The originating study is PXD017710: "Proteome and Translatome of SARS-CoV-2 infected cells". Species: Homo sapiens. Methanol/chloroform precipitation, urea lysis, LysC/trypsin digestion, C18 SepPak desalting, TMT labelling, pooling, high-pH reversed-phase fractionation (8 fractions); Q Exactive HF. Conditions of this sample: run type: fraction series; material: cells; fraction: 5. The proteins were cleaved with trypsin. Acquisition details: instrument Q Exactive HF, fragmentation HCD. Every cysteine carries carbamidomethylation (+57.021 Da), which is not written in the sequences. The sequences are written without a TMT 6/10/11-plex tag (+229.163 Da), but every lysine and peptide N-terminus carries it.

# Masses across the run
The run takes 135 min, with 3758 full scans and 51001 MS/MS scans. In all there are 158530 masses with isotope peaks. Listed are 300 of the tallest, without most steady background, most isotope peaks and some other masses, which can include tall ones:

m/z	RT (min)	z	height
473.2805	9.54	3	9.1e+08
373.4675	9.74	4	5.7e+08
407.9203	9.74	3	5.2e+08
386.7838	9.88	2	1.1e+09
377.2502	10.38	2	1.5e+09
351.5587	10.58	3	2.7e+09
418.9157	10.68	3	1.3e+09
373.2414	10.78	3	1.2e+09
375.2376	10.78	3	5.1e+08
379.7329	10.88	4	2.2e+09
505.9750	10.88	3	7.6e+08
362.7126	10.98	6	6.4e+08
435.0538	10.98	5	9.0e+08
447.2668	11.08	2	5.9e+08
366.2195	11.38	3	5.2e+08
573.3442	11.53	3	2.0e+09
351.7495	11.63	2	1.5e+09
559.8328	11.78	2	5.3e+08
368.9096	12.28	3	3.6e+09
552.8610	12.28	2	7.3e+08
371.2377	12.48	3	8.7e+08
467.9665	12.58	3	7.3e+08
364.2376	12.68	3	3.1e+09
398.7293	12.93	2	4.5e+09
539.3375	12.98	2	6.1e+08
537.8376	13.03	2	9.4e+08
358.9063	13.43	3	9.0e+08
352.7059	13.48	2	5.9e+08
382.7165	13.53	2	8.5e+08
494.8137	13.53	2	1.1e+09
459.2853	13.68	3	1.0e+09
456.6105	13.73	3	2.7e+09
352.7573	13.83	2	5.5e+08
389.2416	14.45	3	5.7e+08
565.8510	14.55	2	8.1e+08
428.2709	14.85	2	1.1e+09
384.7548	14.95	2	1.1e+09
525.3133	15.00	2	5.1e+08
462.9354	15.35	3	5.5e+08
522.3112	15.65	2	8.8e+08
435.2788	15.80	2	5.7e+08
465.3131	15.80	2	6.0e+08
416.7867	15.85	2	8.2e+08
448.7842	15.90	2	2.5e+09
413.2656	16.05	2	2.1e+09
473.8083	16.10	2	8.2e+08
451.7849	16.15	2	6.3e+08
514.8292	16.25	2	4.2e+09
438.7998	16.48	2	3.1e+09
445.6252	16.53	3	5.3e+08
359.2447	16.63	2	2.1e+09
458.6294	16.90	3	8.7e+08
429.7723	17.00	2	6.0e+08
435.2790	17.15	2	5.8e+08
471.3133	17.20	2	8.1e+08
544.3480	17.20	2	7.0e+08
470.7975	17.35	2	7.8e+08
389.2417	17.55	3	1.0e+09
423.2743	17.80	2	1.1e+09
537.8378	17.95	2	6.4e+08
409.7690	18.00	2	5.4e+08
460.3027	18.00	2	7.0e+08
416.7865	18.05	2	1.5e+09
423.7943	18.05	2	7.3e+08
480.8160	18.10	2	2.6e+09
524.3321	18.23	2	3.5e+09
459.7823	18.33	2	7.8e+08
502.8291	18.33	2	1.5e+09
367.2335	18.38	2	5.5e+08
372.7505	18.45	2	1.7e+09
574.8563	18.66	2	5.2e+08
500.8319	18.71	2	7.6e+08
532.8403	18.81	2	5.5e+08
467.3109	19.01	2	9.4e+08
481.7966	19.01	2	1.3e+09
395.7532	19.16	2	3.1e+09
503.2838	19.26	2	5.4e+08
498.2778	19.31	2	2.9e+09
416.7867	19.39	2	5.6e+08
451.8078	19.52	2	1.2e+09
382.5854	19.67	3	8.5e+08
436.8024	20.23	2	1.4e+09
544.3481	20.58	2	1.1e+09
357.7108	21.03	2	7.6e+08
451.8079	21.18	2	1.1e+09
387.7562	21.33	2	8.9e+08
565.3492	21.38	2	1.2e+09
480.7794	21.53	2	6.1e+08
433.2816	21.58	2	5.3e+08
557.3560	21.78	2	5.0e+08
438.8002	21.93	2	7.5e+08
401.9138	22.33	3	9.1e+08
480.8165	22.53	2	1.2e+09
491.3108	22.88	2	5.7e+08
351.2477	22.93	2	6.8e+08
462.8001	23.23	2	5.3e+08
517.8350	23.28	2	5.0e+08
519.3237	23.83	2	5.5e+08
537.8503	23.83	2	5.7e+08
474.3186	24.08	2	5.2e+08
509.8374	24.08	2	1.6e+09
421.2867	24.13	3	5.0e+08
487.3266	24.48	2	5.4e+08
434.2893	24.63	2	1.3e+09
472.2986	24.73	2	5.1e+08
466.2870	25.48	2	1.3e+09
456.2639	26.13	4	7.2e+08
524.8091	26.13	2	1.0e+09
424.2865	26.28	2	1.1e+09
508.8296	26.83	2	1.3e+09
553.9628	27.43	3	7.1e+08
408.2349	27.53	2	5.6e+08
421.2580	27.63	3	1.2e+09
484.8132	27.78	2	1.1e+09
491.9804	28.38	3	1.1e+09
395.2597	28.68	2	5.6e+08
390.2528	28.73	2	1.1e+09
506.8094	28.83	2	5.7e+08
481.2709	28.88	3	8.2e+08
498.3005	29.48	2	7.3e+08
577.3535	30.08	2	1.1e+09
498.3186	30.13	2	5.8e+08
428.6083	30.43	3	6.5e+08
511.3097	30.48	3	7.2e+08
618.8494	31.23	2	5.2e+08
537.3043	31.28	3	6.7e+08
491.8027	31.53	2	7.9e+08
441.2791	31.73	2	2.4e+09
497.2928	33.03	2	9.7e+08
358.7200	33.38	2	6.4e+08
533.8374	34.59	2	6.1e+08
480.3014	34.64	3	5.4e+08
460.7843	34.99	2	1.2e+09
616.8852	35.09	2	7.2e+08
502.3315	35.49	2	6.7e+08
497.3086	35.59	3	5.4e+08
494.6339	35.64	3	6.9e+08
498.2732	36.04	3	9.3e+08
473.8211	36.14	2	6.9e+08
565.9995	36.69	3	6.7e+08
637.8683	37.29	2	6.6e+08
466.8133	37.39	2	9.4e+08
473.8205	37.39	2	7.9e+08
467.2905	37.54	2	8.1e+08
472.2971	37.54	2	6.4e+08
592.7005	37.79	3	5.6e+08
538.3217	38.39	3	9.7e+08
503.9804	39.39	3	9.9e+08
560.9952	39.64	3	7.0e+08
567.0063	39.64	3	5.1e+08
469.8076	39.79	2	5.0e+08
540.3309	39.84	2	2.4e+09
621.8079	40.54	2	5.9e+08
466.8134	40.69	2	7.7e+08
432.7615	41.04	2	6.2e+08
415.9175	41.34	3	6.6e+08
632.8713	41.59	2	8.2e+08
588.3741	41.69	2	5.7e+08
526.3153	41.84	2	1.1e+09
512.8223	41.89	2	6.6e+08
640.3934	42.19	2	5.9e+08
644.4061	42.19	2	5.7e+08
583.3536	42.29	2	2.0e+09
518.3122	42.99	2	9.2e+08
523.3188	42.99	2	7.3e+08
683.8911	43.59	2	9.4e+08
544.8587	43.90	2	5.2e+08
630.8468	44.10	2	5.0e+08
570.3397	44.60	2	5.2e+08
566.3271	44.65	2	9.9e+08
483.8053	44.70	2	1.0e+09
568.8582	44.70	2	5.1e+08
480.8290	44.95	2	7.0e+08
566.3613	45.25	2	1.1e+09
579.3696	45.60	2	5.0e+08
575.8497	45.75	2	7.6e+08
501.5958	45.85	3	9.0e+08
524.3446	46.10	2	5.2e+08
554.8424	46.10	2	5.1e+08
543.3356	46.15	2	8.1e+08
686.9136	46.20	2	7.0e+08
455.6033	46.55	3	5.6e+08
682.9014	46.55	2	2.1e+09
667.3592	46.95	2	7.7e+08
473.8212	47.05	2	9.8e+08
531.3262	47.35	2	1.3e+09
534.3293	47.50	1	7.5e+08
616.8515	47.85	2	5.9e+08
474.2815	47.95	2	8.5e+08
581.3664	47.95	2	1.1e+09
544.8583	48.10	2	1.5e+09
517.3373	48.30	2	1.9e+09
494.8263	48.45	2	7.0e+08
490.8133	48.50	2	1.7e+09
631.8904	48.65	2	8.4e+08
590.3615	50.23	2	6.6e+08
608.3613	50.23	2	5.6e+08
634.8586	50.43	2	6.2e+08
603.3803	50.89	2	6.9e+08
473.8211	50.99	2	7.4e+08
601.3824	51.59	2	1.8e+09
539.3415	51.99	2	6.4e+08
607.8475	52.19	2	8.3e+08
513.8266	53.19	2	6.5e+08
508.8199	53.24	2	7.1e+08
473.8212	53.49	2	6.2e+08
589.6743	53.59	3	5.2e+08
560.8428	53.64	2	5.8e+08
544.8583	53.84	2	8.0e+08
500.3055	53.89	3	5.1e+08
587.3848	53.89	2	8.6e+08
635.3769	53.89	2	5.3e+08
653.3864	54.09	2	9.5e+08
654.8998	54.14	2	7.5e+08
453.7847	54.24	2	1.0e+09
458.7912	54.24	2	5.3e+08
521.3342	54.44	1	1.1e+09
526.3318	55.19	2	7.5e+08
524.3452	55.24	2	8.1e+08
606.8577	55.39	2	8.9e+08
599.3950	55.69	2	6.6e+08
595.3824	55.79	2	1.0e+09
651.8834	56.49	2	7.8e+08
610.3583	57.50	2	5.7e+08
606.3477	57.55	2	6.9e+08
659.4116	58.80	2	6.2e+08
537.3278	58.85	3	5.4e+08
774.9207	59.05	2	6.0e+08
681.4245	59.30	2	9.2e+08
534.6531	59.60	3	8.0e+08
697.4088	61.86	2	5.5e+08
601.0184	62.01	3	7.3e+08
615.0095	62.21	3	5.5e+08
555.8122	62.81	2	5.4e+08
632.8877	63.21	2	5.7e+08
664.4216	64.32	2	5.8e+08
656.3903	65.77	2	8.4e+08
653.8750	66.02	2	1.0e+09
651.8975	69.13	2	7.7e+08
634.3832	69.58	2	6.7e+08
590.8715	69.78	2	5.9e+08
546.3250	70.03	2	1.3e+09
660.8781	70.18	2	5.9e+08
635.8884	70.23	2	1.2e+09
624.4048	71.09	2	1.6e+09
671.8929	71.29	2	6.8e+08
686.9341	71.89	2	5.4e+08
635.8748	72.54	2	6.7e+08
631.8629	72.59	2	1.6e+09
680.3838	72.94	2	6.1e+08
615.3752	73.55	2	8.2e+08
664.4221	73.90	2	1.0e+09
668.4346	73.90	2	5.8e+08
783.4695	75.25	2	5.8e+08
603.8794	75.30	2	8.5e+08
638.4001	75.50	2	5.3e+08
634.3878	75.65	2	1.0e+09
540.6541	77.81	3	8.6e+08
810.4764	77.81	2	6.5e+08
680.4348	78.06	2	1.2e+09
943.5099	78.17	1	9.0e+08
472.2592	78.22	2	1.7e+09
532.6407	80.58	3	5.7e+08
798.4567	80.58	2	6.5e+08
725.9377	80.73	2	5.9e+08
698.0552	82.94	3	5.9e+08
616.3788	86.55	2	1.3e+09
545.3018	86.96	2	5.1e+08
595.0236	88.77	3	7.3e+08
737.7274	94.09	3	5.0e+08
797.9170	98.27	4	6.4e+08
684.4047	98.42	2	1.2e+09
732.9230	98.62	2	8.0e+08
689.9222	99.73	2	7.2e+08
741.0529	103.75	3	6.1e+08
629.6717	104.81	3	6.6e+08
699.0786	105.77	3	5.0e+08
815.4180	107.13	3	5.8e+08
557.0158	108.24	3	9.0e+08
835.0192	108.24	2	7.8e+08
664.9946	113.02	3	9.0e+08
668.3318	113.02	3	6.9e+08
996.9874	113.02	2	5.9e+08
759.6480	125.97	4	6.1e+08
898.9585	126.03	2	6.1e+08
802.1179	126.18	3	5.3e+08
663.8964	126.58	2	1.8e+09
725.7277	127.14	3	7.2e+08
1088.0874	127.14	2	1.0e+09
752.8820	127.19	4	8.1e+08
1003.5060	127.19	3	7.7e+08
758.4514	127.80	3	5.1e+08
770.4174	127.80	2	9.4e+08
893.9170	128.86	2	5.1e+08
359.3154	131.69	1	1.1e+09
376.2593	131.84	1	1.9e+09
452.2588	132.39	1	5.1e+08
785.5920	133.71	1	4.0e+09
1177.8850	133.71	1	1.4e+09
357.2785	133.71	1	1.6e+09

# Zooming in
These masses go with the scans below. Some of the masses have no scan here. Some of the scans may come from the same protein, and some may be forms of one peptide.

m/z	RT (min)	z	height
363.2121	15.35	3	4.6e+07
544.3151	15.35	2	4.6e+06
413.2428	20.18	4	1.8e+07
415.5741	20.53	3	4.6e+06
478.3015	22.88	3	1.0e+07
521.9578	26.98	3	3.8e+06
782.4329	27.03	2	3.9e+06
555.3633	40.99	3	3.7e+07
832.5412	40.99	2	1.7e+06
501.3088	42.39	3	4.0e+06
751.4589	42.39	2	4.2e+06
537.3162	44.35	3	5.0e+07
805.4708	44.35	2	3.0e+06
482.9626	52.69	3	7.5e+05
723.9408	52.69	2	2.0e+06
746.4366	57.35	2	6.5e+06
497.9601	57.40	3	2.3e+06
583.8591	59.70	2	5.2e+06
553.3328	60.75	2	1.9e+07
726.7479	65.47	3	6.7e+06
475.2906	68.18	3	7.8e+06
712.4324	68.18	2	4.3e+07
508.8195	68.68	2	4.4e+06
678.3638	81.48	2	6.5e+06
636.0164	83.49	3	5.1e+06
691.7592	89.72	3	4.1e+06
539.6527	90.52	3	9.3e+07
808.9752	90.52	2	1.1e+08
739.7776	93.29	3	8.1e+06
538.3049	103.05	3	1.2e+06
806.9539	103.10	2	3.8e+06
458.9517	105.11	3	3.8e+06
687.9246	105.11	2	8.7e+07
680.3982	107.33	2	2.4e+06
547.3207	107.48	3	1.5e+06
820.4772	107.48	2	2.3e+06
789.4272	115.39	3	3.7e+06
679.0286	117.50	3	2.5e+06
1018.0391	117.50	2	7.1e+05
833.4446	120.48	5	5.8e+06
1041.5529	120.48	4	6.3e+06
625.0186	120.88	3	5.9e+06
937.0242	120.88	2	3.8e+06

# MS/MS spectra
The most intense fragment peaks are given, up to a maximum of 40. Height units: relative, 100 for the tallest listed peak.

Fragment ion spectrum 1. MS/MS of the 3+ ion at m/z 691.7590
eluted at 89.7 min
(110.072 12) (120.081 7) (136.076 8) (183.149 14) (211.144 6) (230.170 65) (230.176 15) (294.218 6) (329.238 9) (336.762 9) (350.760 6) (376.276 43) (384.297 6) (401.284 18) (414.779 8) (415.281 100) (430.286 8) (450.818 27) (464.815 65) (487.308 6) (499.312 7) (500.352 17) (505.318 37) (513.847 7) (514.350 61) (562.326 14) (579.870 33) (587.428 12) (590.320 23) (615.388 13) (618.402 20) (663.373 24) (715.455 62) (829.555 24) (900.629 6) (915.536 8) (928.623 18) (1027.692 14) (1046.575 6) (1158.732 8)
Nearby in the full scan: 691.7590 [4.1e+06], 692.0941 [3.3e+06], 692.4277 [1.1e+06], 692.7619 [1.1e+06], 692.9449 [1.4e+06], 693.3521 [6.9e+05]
Interpretation: KIEVVMAEPLEK (secure, 99%)
Protein: Protein furry homolog-like (FRYL, O94915)
Interpreted peaks:
415.281	b_3^2
230.170	intact tag
464.815	b_4^2
715.455	y_4
514.350	b_5^2
376.276	y_1
505.318	y_2
579.870	b_6^2
829.555	b_3
618.402	y_3
928.623	b_4
183.149	internal PL-CO
1027.692	b_5
615.388	b_7^2
587.428	b_1
915.536	y_6
1158.732	b_6
211.144	internal PL
900.629	a_4
1046.575	y_7
294.218	b_1^2
350.760	b_2^2
487.308	y_2-H2O

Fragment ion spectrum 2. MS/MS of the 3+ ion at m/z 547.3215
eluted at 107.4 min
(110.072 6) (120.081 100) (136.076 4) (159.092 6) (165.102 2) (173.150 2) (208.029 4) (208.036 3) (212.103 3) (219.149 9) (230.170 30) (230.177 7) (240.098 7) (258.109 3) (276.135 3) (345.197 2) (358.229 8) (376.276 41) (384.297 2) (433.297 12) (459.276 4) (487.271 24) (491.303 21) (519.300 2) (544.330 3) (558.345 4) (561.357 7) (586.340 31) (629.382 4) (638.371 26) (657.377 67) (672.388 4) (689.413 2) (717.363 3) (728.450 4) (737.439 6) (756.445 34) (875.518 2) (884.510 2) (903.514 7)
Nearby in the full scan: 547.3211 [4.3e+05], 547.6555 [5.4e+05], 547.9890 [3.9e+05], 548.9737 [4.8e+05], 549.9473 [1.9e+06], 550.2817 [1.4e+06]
Interpretation: QEVAVFVFDK (secure, 99%)
Protein: SCY1-like protein 2 (SCYL2, Q6P3W7)
Interpreted peaks:
120.081	imm(F)
657.377	b_4
376.276	y_1
756.445	b_5
586.340	b_3
230.170	intact tag
638.371	y_3
487.271	b_2
491.303	y_2
358.229	b_1
903.514	b_6
737.439	y_4
558.345	a_3
459.276	a_2
728.450	a_5
629.382	a_4
519.300	y_7-NH3^2
884.510	y_5
875.518	a_6

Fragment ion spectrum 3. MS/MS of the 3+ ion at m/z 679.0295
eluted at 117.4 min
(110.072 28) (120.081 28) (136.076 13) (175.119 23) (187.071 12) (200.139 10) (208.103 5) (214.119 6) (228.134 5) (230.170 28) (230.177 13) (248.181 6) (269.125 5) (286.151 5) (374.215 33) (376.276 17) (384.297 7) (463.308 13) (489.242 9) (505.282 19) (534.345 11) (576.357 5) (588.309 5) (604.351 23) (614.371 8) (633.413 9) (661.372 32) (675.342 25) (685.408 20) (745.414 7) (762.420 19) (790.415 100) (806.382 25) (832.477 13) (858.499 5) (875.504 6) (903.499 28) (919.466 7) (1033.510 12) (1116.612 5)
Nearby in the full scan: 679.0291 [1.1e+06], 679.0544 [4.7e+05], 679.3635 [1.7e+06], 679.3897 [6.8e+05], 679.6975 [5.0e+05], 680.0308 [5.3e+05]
Interpretation: SSTVGEIVNLMSVDAQR (secure, 99%)
Protein: Multidrug resistance-associated protein 1 (ABCC1, P33527)
Interpreted peaks:
790.415	b_6
374.215	y_3
661.372	b_5
230.170	intact tag
903.499	b_7
675.342	y_6
806.382	y_7
175.119	y_1
604.351	b_4
505.282	b_3
762.420	a_6
1033.510	y_9
187.071	internal GE
200.139	internal NL-CO
489.242	y_4
919.466	y_8
214.119	internal VN
875.504	a_7
576.357	a_4
228.134	internal NL
286.151	y_2-NH3
588.309	y_5
1116.612	b_9

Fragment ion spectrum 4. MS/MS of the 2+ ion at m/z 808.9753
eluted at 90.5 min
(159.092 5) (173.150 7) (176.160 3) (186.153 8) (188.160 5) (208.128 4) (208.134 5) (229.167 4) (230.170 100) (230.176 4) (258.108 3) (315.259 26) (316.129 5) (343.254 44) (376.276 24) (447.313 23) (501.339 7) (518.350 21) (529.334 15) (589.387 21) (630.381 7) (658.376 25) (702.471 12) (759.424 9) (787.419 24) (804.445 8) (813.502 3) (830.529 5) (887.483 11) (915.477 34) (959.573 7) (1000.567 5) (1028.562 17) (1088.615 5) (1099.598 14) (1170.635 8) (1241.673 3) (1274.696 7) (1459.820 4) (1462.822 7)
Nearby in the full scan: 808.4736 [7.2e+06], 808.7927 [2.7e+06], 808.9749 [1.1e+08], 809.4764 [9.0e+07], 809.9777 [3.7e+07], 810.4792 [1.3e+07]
Interpretation: LWEEQLAAAK (secure, 99%)
Protein: Glucosidase 2 subunit beta (PRKCSH, P14314)
Interpreted peaks:
230.170	intact tag
343.254	b_1
915.477	b_5
315.259	a_1
658.376	b_3
787.419	b_4
376.276	y_1
447.313	y_2
518.350	y_3
589.387	y_4
1028.562	b_6
529.334	b_2
1099.598	b_7
702.471	y_5
887.483	a_5
759.424	a_4
1170.635	b_8
630.381	a_3
1274.696	y_9
501.339	a_2
959.573	y_7
316.129	internal WE
830.529	y_6
159.092	imm(W)
1088.615	y_8
1000.567	a_6
1241.673	b_9
813.502	y_6-NH3
258.108	internal EQ

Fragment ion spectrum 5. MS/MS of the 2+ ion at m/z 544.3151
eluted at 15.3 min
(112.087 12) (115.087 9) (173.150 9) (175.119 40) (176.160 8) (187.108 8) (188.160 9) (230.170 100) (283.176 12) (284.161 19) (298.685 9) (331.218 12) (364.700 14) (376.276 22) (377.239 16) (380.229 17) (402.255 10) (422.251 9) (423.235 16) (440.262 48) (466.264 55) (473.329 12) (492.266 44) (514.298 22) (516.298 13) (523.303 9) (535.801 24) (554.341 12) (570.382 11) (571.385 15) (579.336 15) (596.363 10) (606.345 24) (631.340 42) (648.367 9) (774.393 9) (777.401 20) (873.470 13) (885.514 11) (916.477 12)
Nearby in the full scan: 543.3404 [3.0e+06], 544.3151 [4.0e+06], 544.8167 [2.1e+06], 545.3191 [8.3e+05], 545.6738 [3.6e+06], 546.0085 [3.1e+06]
Interpretation: FDRPPAR (probable, 90%)
Protein: Serine/arginine-rich splicing factor 7 (SRSF7, Q16629)
Interpreted peaks:
230.170	intact tag
440.262	y_4
492.266	b_2
631.340	b_3-NH3
175.119	y_1
535.801	parent-NH3^2
423.235	y_4-NH3
377.239	b_1
579.336	y_5-NH3
364.700	b_4-NH3^2
112.087	imm(R-NH3)
596.363	y_5
422.251	y_4-H2O
298.685	y_5^2
648.367	b_3

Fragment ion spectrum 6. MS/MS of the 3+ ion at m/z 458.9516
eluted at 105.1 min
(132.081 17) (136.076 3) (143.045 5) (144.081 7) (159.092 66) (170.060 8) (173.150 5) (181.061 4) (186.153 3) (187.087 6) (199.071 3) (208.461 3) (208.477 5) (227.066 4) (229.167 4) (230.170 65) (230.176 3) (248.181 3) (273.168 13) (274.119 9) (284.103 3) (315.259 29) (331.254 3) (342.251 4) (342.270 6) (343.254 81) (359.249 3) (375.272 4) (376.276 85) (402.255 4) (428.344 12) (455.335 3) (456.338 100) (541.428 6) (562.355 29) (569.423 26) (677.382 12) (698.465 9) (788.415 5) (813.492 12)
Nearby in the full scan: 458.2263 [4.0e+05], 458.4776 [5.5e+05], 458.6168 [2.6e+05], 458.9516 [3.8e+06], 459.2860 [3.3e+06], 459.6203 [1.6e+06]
Interpretation: ILIEDWK (secure, 99%)
Protein: Glucosidase 2 subunit beta (PRKCSH, P14314)
Interpreted peaks:
456.338	b_2
376.276	y_1
343.254	b_1
159.092	imm(W)
230.170	intact tag
315.259	a_1
562.355	y_2
569.423	b_3
273.168	y_2-NH3^2
813.492	b_5
428.344	a_2
677.382	y_3
698.465	b_4
541.428	a_3
788.415	y_4-H2O
359.249	y_1-NH3

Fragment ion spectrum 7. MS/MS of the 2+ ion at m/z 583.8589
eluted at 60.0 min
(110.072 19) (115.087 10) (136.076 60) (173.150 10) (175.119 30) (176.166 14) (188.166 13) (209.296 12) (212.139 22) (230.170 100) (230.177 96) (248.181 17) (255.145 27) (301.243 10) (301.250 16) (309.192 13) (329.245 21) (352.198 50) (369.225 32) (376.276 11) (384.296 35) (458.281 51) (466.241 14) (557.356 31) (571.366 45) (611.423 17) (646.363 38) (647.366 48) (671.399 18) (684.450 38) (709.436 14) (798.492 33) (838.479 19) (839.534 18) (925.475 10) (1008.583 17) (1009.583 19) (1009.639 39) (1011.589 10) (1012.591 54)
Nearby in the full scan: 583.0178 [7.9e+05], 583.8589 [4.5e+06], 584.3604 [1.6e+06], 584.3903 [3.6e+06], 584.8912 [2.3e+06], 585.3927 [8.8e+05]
Interpretation: VEILNPPR (secure, 99%)
Protein: Ubiquitin-like domain-containing CTD phosphatase 1 (UBLCP1, Q8WVY7)
Interpreted peaks:
230.170	intact tag
458.281	b_2
352.198	y_3-NH3
571.366	b_3
684.450	b_4
798.492	b_5
369.225	y_3
175.119	y_1
255.145	y_2-NH3
838.479	y_7
466.241	y_4-NH3
709.436	y_6
301.243	a_1

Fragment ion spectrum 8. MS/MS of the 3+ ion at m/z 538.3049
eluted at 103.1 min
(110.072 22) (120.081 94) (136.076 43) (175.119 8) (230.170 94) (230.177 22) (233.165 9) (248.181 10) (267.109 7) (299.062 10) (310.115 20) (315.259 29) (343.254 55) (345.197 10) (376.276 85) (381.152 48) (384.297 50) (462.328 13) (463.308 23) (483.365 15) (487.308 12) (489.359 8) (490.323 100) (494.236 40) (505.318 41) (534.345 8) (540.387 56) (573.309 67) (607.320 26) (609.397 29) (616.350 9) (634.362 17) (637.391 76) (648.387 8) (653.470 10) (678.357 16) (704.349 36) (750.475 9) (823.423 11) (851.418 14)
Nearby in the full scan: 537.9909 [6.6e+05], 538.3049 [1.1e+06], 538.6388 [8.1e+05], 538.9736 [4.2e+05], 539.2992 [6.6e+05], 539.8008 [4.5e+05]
Interpretation: DLDMFINASK isolated at M+1 (probable, 90%)
Protein: Attractin (ATRN, O75882)
Interpreted peaks:
230.170	intact tag
120.081	imm(F)
376.276	y_1
573.309	b_3
704.349	b_4
463.308	y_2
851.418	b_5
823.423	a_5
345.197	b_1
648.387	y_4
534.345	y_3

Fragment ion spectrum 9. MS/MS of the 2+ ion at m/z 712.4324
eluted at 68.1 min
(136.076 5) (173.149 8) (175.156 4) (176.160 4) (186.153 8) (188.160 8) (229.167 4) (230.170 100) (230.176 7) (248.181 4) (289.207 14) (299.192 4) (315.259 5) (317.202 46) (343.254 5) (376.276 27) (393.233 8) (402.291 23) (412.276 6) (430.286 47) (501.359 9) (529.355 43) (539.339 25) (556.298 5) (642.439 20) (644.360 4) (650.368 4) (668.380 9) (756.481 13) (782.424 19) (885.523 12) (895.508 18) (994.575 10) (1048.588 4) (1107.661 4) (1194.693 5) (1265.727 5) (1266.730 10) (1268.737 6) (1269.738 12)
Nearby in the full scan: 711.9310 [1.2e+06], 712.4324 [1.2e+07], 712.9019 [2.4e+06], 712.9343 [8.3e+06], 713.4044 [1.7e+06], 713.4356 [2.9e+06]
Interpretation: SIVLNEYK (secure, 99%)
Protein: Polyribonucleotide nucleotidyltransferase 1, mitochondrial (PNPT1, Q8TCS8)
Interpreted peaks:
230.170	intact tag
430.286	b_2
317.202	b_1
529.355	b_3
376.276	y_1
539.339	y_2
402.291	a_2
642.439	b_4
782.424	y_4
895.508	y_5
289.207	a_1
756.481	b_5
885.523	b_6
994.575	y_6
668.380	y_3
501.359	a_3
412.276	b_2-H2O
136.076	imm(Y)
650.368	y_3-H2O
1107.661	y_7
1048.588	b_7

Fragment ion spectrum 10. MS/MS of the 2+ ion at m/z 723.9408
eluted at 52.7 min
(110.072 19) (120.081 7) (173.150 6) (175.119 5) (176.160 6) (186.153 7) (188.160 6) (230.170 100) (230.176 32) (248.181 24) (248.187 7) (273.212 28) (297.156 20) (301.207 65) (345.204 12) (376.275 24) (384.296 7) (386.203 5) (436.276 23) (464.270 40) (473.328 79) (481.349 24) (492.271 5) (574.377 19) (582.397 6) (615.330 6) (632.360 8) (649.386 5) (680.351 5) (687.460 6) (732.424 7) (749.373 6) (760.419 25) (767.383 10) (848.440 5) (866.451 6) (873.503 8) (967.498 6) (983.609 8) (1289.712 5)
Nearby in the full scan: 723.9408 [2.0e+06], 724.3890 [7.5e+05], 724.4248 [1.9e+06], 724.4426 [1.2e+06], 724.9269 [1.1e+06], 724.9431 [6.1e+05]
Interpretation: AYPAQITPK (secure, 99%)
Protein: tRNA-dihydrouridine(20) synthase [NAD(P)+]-like (DUS2, Q9NX74)
Interpreted peaks:
230.170	intact tag
473.328	y_2
301.207	b_1
464.270	b_2
273.212	a_1
760.419	b_5
376.275	y_1
436.276	a_2
297.156	internal PAQ
574.377	y_3
632.360	b_4
983.609	y_7
873.503	b_6
732.424	a_5
687.460	y_4

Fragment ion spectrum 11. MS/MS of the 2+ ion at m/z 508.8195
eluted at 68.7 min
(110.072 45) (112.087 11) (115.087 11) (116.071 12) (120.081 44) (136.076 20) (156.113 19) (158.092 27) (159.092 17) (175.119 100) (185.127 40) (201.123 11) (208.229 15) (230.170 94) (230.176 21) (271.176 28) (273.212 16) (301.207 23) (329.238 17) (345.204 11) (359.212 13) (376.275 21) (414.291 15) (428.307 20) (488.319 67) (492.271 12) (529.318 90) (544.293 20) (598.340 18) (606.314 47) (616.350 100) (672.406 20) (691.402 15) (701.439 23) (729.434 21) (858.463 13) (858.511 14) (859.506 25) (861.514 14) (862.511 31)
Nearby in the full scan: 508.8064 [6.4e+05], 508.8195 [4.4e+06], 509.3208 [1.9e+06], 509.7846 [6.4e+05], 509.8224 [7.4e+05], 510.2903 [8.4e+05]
Interpretation: ALDSILR (probable, 90%)
Protein: Protein furry homolog-like (FRYL, O94915) (or a close relative)
Interpreted peaks:
175.119	y_1
616.350	b_4
230.170	intact tag
529.318	b_3
488.319	y_4
271.176	y_2-NH3
158.092	y_1-NH3
301.207	b_1
701.439	a_5
729.434	b_5
598.340	b_4-H2O
273.212	a_1
414.291	b_2
112.087	imm(R-NH3)
201.123	internal SI

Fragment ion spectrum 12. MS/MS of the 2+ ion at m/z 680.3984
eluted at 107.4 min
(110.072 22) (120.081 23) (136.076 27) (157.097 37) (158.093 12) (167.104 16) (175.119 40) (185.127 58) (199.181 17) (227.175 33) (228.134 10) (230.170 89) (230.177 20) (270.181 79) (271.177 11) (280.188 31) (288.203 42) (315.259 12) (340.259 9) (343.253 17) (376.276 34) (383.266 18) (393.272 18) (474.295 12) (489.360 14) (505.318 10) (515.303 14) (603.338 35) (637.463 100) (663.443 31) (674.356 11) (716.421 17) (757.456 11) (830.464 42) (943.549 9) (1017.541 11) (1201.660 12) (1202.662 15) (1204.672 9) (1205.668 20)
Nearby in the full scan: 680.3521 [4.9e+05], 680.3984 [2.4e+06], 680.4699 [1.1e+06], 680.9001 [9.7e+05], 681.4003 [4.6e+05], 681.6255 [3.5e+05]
Interpretation: LMELNLEIR (secure, 99%)
Protein: Protein furry homolog-like (FRYL, O94915)
Interpreted peaks:
230.170	intact tag
830.464	b_5
288.203	y_2
175.119	y_1
603.338	b_3
716.421	b_4
343.253	b_1
158.093	y_1-NH3
315.259	a_1
474.295	b_2
1017.541	y_8
757.456	y_6
271.177	y_2-NH3
943.549	b_6

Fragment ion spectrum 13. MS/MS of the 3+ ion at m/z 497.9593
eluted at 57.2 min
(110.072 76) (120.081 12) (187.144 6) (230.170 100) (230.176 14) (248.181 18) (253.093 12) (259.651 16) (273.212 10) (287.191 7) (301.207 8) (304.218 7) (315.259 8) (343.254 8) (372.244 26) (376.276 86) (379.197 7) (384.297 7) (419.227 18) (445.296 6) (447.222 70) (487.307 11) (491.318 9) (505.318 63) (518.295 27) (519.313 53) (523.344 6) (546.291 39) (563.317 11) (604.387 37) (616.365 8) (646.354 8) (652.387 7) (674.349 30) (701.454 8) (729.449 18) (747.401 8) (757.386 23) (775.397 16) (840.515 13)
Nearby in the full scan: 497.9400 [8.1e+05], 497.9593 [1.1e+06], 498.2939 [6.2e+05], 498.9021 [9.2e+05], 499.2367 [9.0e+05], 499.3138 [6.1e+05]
Interpretation: GCVQTLVEK (secure, 99%)
Protein: Transportin-3 (TNPO3, Q9Y5L0)
Interpreted peaks:
230.170	intact tag
376.276	y_1
447.222	b_2
505.318	y_2
546.291	b_3
604.387	y_3
674.349	b_4
518.295	a_3
757.386	b_5-H2O
419.227	a_2
775.397	b_5
487.307	y_2-H2O
747.401	a_5
646.354	a_4
287.191	b_1

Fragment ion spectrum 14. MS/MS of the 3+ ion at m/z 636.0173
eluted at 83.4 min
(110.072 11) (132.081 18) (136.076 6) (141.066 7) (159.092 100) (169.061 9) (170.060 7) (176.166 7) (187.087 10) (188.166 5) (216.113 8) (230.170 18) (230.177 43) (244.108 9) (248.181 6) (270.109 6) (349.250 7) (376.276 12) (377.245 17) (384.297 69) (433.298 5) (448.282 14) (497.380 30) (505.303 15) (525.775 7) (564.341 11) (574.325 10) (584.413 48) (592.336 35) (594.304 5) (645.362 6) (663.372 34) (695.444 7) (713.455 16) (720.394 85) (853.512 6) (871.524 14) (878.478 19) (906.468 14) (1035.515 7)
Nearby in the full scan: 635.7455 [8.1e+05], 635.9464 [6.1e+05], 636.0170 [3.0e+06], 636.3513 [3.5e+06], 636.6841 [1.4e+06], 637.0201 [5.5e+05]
Interpretation: unassigned

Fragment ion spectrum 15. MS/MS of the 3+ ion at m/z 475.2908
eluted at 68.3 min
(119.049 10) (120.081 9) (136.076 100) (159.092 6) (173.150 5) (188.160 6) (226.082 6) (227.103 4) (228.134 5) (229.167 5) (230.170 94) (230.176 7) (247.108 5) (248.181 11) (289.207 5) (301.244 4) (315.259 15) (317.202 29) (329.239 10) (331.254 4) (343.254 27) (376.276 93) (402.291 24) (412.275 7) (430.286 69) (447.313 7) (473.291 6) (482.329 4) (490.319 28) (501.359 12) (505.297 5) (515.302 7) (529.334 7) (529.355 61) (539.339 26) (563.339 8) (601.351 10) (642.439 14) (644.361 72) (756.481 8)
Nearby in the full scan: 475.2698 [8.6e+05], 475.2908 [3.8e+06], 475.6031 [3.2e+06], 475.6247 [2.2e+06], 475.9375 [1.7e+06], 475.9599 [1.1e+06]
The same neutral mass as scan 9, in a different charge state and at about the same time. The peaks in common include that scan's b_1, b_2, b_3, b_4, b_5, y_1 and y_2.
Interpretation: SIVLNEYK (secure, 99%)
Protein: Polyribonucleotide nucleotidyltransferase 1, mitochondrial (PNPT1, Q8TCS8)
Interpreted peaks:
136.076	imm(Y)
230.170	intact tag
376.276	y_1
430.286	b_2
529.355	b_3
317.202	b_1
539.339	y_2
402.291	a_2
642.439	b_4
501.359	a_3
756.481	b_5
412.275	b_2-H2O
289.207	a_1
228.134	internal LN

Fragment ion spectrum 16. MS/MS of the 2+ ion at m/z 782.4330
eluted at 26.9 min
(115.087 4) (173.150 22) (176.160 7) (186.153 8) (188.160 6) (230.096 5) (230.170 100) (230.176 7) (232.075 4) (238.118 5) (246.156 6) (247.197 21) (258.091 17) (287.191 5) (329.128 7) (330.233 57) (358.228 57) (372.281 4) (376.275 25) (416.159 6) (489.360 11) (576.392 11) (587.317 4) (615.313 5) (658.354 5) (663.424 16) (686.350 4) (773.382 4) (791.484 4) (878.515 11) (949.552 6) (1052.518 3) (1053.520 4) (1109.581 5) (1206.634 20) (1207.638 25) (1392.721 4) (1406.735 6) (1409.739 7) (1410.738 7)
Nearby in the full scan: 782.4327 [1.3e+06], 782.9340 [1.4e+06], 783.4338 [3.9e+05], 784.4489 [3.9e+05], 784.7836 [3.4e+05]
Interpretation: QPCASQSSLK (secure, 99%)
Protein: Regulator of nonsense transcripts 1 (UPF1, Q92900)
Interpreted peaks:
230.170	intact tag
358.228	b_1
330.233	a_1
1207.638	y_9 M+1
376.275	y_1
1206.634	y_9
258.091	internal PC
663.424	y_4
878.515	y_6
489.360	y_2
576.392	y_3
329.128	internal PCA
949.552	y_7
416.159	internal PCAS
658.354	a_4
230.096	internal PC-CO
1109.581	y_8
615.313	b_3
686.350	b_4
773.382	b_5
232.075	internal CA
791.484	y_5
587.317	a_3

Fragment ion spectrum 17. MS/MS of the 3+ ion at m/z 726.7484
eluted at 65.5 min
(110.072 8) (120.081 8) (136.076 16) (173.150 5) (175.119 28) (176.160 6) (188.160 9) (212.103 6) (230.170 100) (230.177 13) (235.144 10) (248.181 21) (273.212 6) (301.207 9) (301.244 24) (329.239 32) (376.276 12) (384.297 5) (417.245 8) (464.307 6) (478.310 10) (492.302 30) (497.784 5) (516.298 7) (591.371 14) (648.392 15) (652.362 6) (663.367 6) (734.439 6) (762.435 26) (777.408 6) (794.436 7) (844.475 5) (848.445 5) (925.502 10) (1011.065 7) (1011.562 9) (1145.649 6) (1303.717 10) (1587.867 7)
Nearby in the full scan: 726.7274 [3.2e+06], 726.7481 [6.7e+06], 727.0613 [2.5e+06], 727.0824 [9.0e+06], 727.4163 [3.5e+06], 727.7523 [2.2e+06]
Interpretation: VYVGNLGTGAGKGELER (secure, 99%)
Protein: Serine/arginine-rich splicing factor 7 (SRSF7, Q16629)
Interpreted peaks:
230.170	intact tag
329.239	b_1
492.302	b_2
175.119	y_1
762.435	b_5
301.244	a_1
136.076	imm(Y)
648.392	b_4
591.371	b_3
925.502	y_16^2
1303.717	y_11
417.245	y_3
1587.867	y_14
794.436	y_14^2
1145.649	y_9
464.307	a_2
734.439	a_5
652.362	y_11^2

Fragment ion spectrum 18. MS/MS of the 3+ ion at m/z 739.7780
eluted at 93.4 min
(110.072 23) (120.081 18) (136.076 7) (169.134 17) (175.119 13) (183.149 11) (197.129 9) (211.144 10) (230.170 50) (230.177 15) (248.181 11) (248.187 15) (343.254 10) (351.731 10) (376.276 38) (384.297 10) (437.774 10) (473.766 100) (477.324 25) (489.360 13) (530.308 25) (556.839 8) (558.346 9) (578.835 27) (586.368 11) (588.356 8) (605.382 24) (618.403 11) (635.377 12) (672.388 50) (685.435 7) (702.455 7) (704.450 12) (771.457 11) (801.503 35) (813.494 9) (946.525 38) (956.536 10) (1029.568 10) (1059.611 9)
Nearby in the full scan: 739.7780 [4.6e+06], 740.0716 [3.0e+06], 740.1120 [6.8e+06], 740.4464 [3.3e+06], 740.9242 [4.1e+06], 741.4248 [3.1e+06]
Interpretation: KDEDIPLFPVQTK (secure, 99%)
Protein: ATP-dependent RNA helicase DDX24 (DDX24, Q9GZR7)
Interpreted peaks:
473.766	b_4^2
230.170	intact tag
376.276	y_1
946.525	b_4
801.503	y_5
578.835	b_6^2
530.308	b_5^2
477.324	y_2
605.382	y_3
120.081	imm(F)
169.134	internal PV-CO
704.450	y_4
635.377	b_7^2
183.149	internal IP-CO
211.144	internal IP
351.731	b_2^2
197.129	internal PV
1059.611	b_5
813.494	b_3-H2O
588.356	y_3-NH3
685.435	b_2-NH3
702.455	b_2

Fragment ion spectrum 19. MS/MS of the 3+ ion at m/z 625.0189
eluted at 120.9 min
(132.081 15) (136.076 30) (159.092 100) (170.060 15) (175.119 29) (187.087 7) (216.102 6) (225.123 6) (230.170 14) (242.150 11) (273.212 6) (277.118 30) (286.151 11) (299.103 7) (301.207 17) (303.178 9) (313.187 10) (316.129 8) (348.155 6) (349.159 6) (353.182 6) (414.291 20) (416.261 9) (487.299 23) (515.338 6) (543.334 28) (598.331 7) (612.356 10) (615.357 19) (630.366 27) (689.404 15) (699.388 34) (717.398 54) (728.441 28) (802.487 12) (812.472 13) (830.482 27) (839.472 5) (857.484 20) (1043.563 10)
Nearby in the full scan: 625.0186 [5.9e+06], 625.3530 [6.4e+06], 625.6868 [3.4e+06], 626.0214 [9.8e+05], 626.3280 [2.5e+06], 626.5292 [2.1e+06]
Interpretation: ALESSLWELQALQR (secure, 99%)
Protein: Nucleolar complex protein 4 homolog (NOC4L, Q9BVI4)
Interpreted peaks:
159.092	imm(W)
717.398	b_5
699.388	b_5-H2O
175.119	y_1
728.441	y_6
543.334	b_3
830.482	b_6
630.366	b_4
487.299	y_4
414.291	b_2
857.484	y_7
615.357	y_5
301.207	b_1
689.404	a_5
230.170	intact tag
812.472	b_6-H2O
802.487	a_6
286.151	y_2-NH3
242.150	internal LQ
1043.563	y_8
612.356	b_4-H2O
313.187	internal LQA
303.178	y_2
416.261	y_3
316.129	internal WE
598.331	y_5-NH3
515.338	a_3
273.212	a_1
839.472	y_7-H2O

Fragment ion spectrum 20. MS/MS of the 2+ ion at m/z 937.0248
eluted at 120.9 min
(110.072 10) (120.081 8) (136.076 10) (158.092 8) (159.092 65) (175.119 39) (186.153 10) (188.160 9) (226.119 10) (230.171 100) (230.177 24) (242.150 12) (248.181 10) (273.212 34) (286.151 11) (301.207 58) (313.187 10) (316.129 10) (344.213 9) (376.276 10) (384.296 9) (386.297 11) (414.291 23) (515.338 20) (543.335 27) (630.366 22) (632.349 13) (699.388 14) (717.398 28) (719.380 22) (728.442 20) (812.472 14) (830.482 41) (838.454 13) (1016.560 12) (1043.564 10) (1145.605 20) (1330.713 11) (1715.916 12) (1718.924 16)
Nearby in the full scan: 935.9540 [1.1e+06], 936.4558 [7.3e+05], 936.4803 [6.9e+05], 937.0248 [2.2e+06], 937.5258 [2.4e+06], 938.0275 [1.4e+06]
Same neutral mass as scan 19, in a different charge state and at about the same time. Shared peaks include that scan's b_2, b_3, b_4, b_5, b_6, y_1, y_6 and y_8.
Interpretation: ALESSLWELQALQR (secure, 99%)
Protein: Nucleolar complex protein 4 homolog (NOC4L, Q9BVI4)
Interpreted peaks:
230.171	intact tag
159.092	imm(W)
301.207	b_1
830.482	b_6
175.119	y_1
273.212	a_1
717.398	b_5
543.335	b_3
414.291	b_2
630.366	b_4
1145.605	b_8
515.338	a_3
728.442	y_6
699.388	b_5-H2O
812.472	b_6-H2O
1016.560	b_7
242.150	internal LQ
386.297	a_2
286.151	y_2-NH3
1330.713	y_11
313.187	internal LQA
316.129	internal WE
1043.564	y_8
158.092	y_1-NH3

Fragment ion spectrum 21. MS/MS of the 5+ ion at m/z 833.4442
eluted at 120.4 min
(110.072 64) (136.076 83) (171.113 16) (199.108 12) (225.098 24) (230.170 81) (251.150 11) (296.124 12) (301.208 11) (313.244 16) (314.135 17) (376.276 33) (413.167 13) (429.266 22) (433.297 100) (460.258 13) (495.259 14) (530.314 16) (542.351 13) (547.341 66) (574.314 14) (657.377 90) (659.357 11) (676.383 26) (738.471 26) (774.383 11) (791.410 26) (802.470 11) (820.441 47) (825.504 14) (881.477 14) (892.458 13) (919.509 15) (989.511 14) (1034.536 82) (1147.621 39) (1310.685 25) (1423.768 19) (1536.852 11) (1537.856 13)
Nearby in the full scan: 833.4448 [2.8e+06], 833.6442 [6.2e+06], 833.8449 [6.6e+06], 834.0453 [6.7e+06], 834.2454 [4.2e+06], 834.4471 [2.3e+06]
Interpretation: AQLDYVDLYLIHSPM[Oxidation]SLKPGEELSPTDENGK (secure, 98%)
Protein: Aldo-keto reductase family 1 member C3 (AKR1C3, P42330)
Interpreted peaks:
433.297	y_2
657.377	b_4
136.076	imm(Y)
1034.536	b_7
230.170	intact tag
547.341	y_3
110.072	imm(H)
820.441	b_5
1147.621	b_8
376.276	y_1
791.410	y_5
676.383	y_4
1310.685	b_9
225.098	internal HS
429.266	b_2
1423.768	b_10
314.135	internal PTD
530.314	y_3-NH3
171.113	internal PT-CO
919.509	b_6
989.511	y_7
495.259	y_7^2
413.167	internal PGEE
892.458	y_6
1537.856	b_11 M+1
542.351	b_3
296.124	internal PTD-H2O
199.108	internal PT
1536.852	b_11
774.383	y_5-NH3
802.470	internal PM[Oxidation]SLK
301.208	b_1
659.357	y_4-NH3
251.150	internal IH

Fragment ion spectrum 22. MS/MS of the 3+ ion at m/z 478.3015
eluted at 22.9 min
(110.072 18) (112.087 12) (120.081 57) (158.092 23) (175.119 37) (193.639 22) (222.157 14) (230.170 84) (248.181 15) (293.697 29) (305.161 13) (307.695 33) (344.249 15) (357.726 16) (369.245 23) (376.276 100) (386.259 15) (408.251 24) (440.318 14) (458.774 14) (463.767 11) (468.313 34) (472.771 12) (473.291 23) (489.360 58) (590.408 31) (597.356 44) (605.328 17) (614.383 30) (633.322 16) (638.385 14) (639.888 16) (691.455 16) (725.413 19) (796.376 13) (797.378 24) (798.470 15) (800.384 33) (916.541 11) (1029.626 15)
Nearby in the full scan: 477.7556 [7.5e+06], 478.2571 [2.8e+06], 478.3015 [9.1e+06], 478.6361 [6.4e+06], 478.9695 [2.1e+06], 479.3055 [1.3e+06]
Interpretation: RVEQTTLK (secure, 99%)
Protein: TBC1 domain family member 13 (TBC1D13, Q9NVG8)
Interpreted peaks:
376.276	y_1
230.170	intact tag
489.360	y_2
597.356	b_3-NH3
468.313	b_2-NH3
307.695	b_3^2
590.408	y_3
614.383	b_3
193.639	b_1^2
725.413	b_4-NH3
691.455	y_4
112.087	imm(R-NH3)
472.771	b_6^2
463.767	b_6-H2O^2

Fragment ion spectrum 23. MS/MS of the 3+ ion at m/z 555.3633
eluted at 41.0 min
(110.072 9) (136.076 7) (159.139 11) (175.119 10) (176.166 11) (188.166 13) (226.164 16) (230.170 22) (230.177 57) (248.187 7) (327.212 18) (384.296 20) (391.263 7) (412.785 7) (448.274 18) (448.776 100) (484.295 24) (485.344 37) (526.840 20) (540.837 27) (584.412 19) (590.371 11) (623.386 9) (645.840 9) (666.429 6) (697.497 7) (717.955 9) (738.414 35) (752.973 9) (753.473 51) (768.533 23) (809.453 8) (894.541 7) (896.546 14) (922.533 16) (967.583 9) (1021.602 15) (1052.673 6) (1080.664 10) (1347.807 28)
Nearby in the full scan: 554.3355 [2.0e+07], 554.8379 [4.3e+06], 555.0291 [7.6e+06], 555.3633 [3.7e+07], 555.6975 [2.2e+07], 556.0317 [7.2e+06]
Interpretation: ILLQAQRVHK (probable, 85%)
Protein: Protein FAM124A (FAM124A, Q86V42)
Interpreted peaks:
448.776	y_5^2
484.295	y_6^2
896.546	y_5
967.583	y_6
110.072	imm(H)

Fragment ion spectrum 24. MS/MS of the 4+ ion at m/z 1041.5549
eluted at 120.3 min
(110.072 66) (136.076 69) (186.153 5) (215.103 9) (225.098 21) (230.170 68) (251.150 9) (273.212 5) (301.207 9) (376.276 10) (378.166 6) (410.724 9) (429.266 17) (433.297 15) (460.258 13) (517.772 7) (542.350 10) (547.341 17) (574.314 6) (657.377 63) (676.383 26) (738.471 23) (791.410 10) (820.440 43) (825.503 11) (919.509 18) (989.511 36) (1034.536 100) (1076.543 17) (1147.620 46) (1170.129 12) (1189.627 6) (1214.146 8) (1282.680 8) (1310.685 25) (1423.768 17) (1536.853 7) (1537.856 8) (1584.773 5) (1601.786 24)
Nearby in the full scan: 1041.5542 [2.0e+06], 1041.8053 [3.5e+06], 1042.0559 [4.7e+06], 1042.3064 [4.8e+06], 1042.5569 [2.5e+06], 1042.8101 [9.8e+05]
The same neutral mass as scan 21, in a different charge state and at about the same time. The peaks in common include that scan's b_10, b_11, y_1, y_2, y_3, y_4, y_5 and y_7.
Interpretation: AQLDYVDLYLIHSPM[Oxidation]SLKPGEELSPTDENGK (secure, 99%)
Protein: Aldo-keto reductase family 1 member C3 (AKR1C3, P42330)
Interpreted peaks:
1034.536	b_7
136.076	imm(Y)
230.170	intact tag
110.072	imm(H)
657.377	b_4
1147.620	b_8
820.440	b_5
989.511	y_7
676.383	y_4
1310.685	b_9
1601.786	y_13
225.098	internal HS
919.509	b_6
429.266	b_2
1423.768	b_10
547.341	y_3
1076.543	y_8
433.297	y_2
376.276	y_1
542.350	b_3
791.410	y_5
215.103	internal VD
301.207	b_1
251.150	internal IH
1537.856	b_11 M+1
1282.680	a_9
1536.853	b_11
1189.627	y_9
378.166	internal DYV
273.212	a_1
1584.773	y_13-NH3

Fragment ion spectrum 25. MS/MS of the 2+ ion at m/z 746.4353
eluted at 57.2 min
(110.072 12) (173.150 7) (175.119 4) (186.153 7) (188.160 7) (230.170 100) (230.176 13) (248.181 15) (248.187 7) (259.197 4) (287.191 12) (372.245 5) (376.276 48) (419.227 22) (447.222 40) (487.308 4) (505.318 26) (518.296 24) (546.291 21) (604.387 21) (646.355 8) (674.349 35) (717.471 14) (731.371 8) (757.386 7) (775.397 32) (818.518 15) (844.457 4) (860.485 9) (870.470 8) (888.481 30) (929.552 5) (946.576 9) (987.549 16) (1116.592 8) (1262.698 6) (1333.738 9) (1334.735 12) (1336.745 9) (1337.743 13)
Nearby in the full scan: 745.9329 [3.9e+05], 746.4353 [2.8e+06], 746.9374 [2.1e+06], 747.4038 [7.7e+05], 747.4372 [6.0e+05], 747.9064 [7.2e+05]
Same neutral mass as scan 13, in a different charge state and at about the same time. The peaks in common include that scan's b_1, b_2, b_3, b_4, b_5, y_1, y_2 and y_3.
Interpretation: GCVQTLVEK (secure, 99%)
Protein: Transportin-3 (TNPO3, Q9Y5L0)
Interpreted peaks:
230.170	intact tag
376.276	y_1
447.222	b_2
674.349	b_4
775.397	b_5
888.481	b_6
505.318	y_2
518.296	a_3
419.227	a_2
546.291	b_3
604.387	y_3
987.549	b_7
818.518	y_5
717.471	y_4
287.191	b_1
860.485	a_6
946.576	y_6
1116.592	b_8
646.355	a_4
870.470	b_6-H2O
757.386	b_5-H2O
929.552	y_6-NH3
259.197	a_1
487.308	y_2-H2O

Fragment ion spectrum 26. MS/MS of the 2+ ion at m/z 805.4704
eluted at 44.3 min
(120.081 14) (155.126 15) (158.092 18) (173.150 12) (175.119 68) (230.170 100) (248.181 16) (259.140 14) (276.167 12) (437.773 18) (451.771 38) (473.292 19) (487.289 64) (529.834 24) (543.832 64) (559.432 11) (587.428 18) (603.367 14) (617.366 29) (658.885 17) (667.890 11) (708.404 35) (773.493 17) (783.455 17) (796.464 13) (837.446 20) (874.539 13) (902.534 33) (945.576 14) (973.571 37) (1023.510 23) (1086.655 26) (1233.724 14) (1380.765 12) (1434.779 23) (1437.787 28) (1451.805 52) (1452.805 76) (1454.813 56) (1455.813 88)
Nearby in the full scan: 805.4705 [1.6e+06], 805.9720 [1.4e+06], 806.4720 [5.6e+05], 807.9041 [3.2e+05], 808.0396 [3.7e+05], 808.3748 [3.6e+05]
Interpretation: KGEEALFTTR (secure, 99%)
Protein: Translocation protein SEC62 (SEC62, Q99442)
Interpreted peaks:
230.170	intact tag
175.119	y_1
543.832	b_6^2
487.289	b_5^2
973.571	b_5
708.404	y_6
902.534	b_4
617.366	b_7^2
1086.655	b_6
1023.510	y_9
837.446	y_7
158.092	y_1-NH3
587.428	b_1
773.493	b_3
658.885	b_8-H2O^2
120.081	imm(F)
945.576	a_5
1233.724	b_7
259.140	y_2-NH3
874.539	a_4
796.464	parent-H2O^2
276.167	y_2
559.432	a_1
667.890	b_8^2

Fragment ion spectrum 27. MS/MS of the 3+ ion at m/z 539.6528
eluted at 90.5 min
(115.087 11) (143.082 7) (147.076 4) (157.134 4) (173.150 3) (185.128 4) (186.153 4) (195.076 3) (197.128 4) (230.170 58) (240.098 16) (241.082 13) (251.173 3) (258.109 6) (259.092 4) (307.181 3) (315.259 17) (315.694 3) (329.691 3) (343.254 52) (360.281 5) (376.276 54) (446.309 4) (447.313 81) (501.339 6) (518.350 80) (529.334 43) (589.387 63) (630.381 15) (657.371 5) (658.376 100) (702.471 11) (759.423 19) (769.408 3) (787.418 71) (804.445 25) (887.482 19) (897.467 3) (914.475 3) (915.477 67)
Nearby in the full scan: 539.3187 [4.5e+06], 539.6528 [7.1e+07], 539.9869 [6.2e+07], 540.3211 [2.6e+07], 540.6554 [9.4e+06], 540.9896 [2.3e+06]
Same neutral mass as scan 4, in a different charge state and at about the same time. Recurring here: scan 4's b_3, b_4, b_5, y_1, y_2, y_3, y_4 and y_5.
Interpretation: LWEEQLAAAK (secure, 99%)
Protein: Glucosidase 2 subunit beta (PRKCSH, P14314)
Interpreted peaks:
658.376	b_3
447.313	y_2
518.350	y_3
787.418	b_4
915.477	b_5
589.387	y_4
230.170	intact tag
376.276	y_1
343.254	b_1
529.334	b_2
887.482	a_5
759.423	a_4
315.259	a_1
240.098	internal EQ-H2O
630.381	a_3
241.082	internal EE-H2O
115.087	internal AA-CO
702.471	y_5
143.082	internal AA
501.339	a_2
258.109	internal EQ
157.134	internal LA-CO
185.128	internal LA
259.092	internal EE
897.467	b_5-H2O
769.408	b_4-H2O

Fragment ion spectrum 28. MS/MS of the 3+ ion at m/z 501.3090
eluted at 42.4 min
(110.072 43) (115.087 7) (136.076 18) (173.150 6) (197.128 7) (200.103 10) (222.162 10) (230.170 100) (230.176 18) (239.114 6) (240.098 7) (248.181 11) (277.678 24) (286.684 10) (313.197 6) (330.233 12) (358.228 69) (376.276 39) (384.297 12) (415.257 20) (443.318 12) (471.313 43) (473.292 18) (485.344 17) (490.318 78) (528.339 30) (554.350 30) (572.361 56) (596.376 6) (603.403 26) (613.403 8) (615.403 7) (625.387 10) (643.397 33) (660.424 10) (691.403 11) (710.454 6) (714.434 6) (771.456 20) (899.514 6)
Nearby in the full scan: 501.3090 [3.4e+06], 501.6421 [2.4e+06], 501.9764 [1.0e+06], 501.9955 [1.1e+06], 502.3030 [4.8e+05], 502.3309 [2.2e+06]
Interpretation: QITAQQINK (secure, 99%)
Protein: Regulator of nonsense transcripts 1 (UPF1, Q92900)
Interpreted peaks:
230.170	intact tag
490.318	y_2
358.228	b_1
572.361	b_3
471.313	b_2
376.276	y_1
643.397	b_4
554.350	b_3-H2O
603.403	y_3
771.456	b_5
473.292	y_2-NH3
330.233	a_1
443.318	a_2
200.103	internal AQ
625.387	b_4-H2O
615.403	a_4
714.434	y_4-NH3
899.514	b_6

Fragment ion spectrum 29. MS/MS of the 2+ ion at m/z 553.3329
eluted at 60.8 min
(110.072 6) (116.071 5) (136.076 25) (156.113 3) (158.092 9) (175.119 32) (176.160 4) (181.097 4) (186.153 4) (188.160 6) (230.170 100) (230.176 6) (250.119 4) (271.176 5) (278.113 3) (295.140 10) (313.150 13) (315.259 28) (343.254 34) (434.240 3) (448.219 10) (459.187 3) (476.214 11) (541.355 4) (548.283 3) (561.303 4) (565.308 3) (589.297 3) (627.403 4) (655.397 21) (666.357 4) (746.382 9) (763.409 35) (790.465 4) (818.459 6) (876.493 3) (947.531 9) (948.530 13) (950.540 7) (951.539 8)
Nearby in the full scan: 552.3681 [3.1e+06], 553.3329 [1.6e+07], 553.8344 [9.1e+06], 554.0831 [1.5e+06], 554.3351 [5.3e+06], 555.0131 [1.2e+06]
Interpretation: IPTNYLR (secure, 99%)
Protein: Polyribonucleotide nucleotidyltransferase 1, mitochondrial (PNPT1, Q8TCS8)
Interpreted peaks:
230.170	intact tag
763.409	y_6
343.254	b_1
175.119	y_1
315.259	a_1
136.076	imm(Y)
655.397	b_4
313.150	internal PTN
476.214	internal PTNY
295.140	internal PTN-H2O
746.382	y_6-NH3
158.092	y_1-NH3
818.459	b_5
271.176	y_2-NH3
250.119	internal NY-CO
541.355	b_3
790.465	a_5
666.357	y_5
627.403	a_4
278.113	internal NY
565.308	y_4
589.297	internal PTNYL
434.240	y_3-NH3
548.283	y_4-NH3

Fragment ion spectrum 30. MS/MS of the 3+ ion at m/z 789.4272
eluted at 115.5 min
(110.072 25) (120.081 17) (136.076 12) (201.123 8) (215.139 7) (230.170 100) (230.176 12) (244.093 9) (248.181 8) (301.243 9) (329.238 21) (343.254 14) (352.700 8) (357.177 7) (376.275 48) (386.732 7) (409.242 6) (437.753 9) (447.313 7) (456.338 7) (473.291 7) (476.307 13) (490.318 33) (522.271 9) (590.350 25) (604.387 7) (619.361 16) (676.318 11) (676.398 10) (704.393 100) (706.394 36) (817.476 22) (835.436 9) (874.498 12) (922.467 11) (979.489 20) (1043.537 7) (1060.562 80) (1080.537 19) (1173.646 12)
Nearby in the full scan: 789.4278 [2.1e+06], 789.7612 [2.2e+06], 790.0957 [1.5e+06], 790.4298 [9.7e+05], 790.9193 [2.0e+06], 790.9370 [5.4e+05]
Interpretation: VFNNIGADLLTGSESENK (secure, 99%)
Protein: SCY1-like protein 2 (SCYL2, Q6P3W7)
Interpreted peaks:
704.393	b_4
230.170	intact tag
1060.562	b_8
376.275	y_1
706.394	y_4
490.318	y_2
590.350	b_3
817.476	b_5
329.238	b_1
979.489	y_7
1080.537	y_8
120.081	imm(F)
619.361	y_3
476.307	b_2
874.498	b_6
1173.646	b_9
922.467	y_6
676.398	a_4
244.093	internal EN
835.436	y_5
301.243	a_1
215.139	internal LT
473.291	y_2-NH3
1043.537	b_8-NH3
357.177	internal IGAD

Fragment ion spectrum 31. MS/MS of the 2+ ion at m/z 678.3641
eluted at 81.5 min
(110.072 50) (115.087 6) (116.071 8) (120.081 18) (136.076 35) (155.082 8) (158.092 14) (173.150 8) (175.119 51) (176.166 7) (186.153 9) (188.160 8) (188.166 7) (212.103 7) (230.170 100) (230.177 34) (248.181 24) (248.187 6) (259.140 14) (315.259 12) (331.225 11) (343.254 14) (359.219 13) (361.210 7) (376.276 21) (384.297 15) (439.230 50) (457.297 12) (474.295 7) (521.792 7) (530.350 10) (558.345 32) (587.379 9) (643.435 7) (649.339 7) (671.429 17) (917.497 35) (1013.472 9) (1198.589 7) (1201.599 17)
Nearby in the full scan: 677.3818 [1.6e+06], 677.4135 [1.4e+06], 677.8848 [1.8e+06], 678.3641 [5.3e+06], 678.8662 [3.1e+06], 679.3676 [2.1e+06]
Interpretation: LNTIMDYTR (secure, 99%)
Protein: Multidrug resistance-associated protein 1 (ABCC1, P33527) (or a close relative)
Interpreted peaks:
230.170	intact tag
175.119	y_1
439.230	y_3
917.497	b_6
136.076	imm(Y)
558.345	b_3
671.429	b_4
259.140	y_2-NH3
158.092	y_1-NH3
343.254	b_1
315.259	a_1
457.297	b_2
530.350	a_3
1013.472	y_8
643.435	a_4

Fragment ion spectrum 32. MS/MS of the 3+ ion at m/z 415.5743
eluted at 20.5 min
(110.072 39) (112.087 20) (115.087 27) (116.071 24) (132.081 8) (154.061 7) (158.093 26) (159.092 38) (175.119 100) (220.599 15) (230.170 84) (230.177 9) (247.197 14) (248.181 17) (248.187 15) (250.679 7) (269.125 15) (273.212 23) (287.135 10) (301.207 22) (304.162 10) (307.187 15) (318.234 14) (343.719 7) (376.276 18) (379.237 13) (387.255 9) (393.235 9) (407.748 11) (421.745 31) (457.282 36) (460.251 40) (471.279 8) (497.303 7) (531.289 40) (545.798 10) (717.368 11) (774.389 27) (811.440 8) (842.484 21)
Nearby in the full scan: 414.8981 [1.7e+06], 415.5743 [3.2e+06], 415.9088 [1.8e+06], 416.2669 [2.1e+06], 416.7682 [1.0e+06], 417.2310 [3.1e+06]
Interpretation: AR[Methyl]GWAGVER (probable, 90%)
Protein: UPF0696 protein C11orf68 (C11orf68, Q9H3H3)
Interpreted peaks:
175.119	y_1
230.170	intact tag
531.289	y_5
460.251	y_4
159.092	imm(W)
421.745	b_6^2
774.389	y_7
158.093	y_1-NH3
273.212	a_1
301.207	b_1
842.484	b_6
112.087	imm(R-NH3)
717.368	y_6
287.135	y_2-NH3
304.162	y_2
393.235	b_5^2
471.279	b_7^2

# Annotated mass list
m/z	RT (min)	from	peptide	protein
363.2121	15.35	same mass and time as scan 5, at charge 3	FDRPPAR	SRSF7
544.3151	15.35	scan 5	FDRPPAR	SRSF7
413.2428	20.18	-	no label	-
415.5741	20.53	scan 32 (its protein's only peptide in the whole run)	AR[Methyl]GWAGVER	C11orf68 (rests on one peptide)
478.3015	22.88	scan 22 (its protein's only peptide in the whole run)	RVEQTTLK	TBC1D13 (rests on one peptide)
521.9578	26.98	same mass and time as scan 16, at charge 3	QPCASQSSLK	UPF1
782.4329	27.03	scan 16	QPCASQSSLK	UPF1
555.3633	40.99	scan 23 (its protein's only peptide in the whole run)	ILLQAQRVHK	FAM124A (rests on one peptide)
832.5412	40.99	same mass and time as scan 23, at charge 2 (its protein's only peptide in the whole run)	ILLQAQRVHK	FAM124A (rests on one peptide)
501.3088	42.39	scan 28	QITAQQINK	UPF1
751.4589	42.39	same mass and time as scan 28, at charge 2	QITAQQINK	UPF1
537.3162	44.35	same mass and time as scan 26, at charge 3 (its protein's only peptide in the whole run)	KGEEALFTTR	SEC62 (rests on one peptide)
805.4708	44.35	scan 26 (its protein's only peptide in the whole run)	KGEEALFTTR	SEC62 (rests on one peptide)
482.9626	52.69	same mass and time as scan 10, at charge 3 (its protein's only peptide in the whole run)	AYPAQITPK	DUS2 (rests on one peptide)
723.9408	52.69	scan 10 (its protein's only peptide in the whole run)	AYPAQITPK	DUS2 (rests on one peptide)
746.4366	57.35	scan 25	GCVQTLVEK	TNPO3
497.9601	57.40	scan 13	GCVQTLVEK	TNPO3
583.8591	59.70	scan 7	VEILNPPR	UBLCP1
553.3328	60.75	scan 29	IPTNYLR	PNPT1
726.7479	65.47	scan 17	VYVGNLGTGAGKGELER	SRSF7
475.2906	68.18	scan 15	SIVLNEYK	PNPT1
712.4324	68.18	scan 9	SIVLNEYK	PNPT1
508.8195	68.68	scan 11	ALDSILR	FRYL (or a close relative)
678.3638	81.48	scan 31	LNTIMDYTR	ABCC1 (or a close relative)
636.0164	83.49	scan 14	no label	-
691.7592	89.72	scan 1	KIEVVMAEPLEK	FRYL
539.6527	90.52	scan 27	LWEEQLAAAK	PRKCSH
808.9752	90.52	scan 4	LWEEQLAAAK	PRKCSH
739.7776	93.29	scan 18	KDEDIPLFPVQTK	DDX24
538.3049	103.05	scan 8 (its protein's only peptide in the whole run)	DLDMFINASK isolated at M+1	ATRN (rests on one peptide)
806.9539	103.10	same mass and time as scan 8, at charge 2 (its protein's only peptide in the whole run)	DLDMFINASK isolated at M+1	ATRN (rests on one peptide)
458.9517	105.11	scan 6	ILIEDWK	PRKCSH
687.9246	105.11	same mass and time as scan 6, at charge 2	ILIEDWK	PRKCSH
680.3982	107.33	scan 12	LMELNLEIR	FRYL
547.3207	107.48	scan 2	QEVAVFVFDK	SCYL2
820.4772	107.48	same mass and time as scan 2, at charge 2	QEVAVFVFDK	SCYL2
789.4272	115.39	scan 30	VFNNIGADLLTGSESENK	SCYL2
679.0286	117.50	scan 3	SSTVGEIVNLMSVDAQR	ABCC1
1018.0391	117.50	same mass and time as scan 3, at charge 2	SSTVGEIVNLMSVDAQR	ABCC1
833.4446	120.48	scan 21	AQLDYVDLYLIHSPM[Oxidation]SLKPGEELSPTDENGK	AKR1C3
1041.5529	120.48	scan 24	AQLDYVDLYLIHSPM[Oxidation]SLKPGEELSPTDENGK	AKR1C3
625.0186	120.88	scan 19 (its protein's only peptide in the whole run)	ALESSLWELQALQR	NOC4L (rests on one peptide)
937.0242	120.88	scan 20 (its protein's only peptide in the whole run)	ALESSLWELQALQR	NOC4L (rests on one peptide)

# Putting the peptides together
- Scans 1, 11 and 12: 3 peptides of Protein furry homolog-like (FRYL, O94915). These scans cover residues 31-42, 514-520 and 2979-2987 of its 3013 residues. 1 of the peptides could also come from a close relative.
- Scans 2 and 30: 2 peptides of SCY1-like protein 2 (SCYL2, Q6P3W7). These scans cover residues 59-68 and 648-665 of its 929 residues.
- Scans 3 and 31: 2 peptides of Multidrug resistance-associated protein 1 (ABCC1, P33527). These scans cover residues 417-433 and 1488-1496 of its 1531 residues. 1 of the peptides could also come from a close relative.
- Scans 4, 6 and 27: 2 peptides of Glucosidase 2 subunit beta (PRKCSH, P14314). These scans cover residues 143-149 and 197-206 of its 528 residues.
- Scans 5 and 17: 2 peptides of Serine/arginine-rich splicing factor 7 (SRSF7, Q16629). These scans cover residues 13-29 and 91-97 of its 238 residues.
- Scans 9, 15 and 29: 2 peptides of Polyribonucleotide nucleotidyltransferase 1, mitochondrial (PNPT1, Q8TCS8). These scans cover residues 112-118 and 350-357 of its 783 residues.
- Scans 16 and 28: 2 peptides of Regulator of nonsense transcripts 1 (UPF1, Q92900). These scans cover residues 211-220 and 256-264 of its 1129 residues.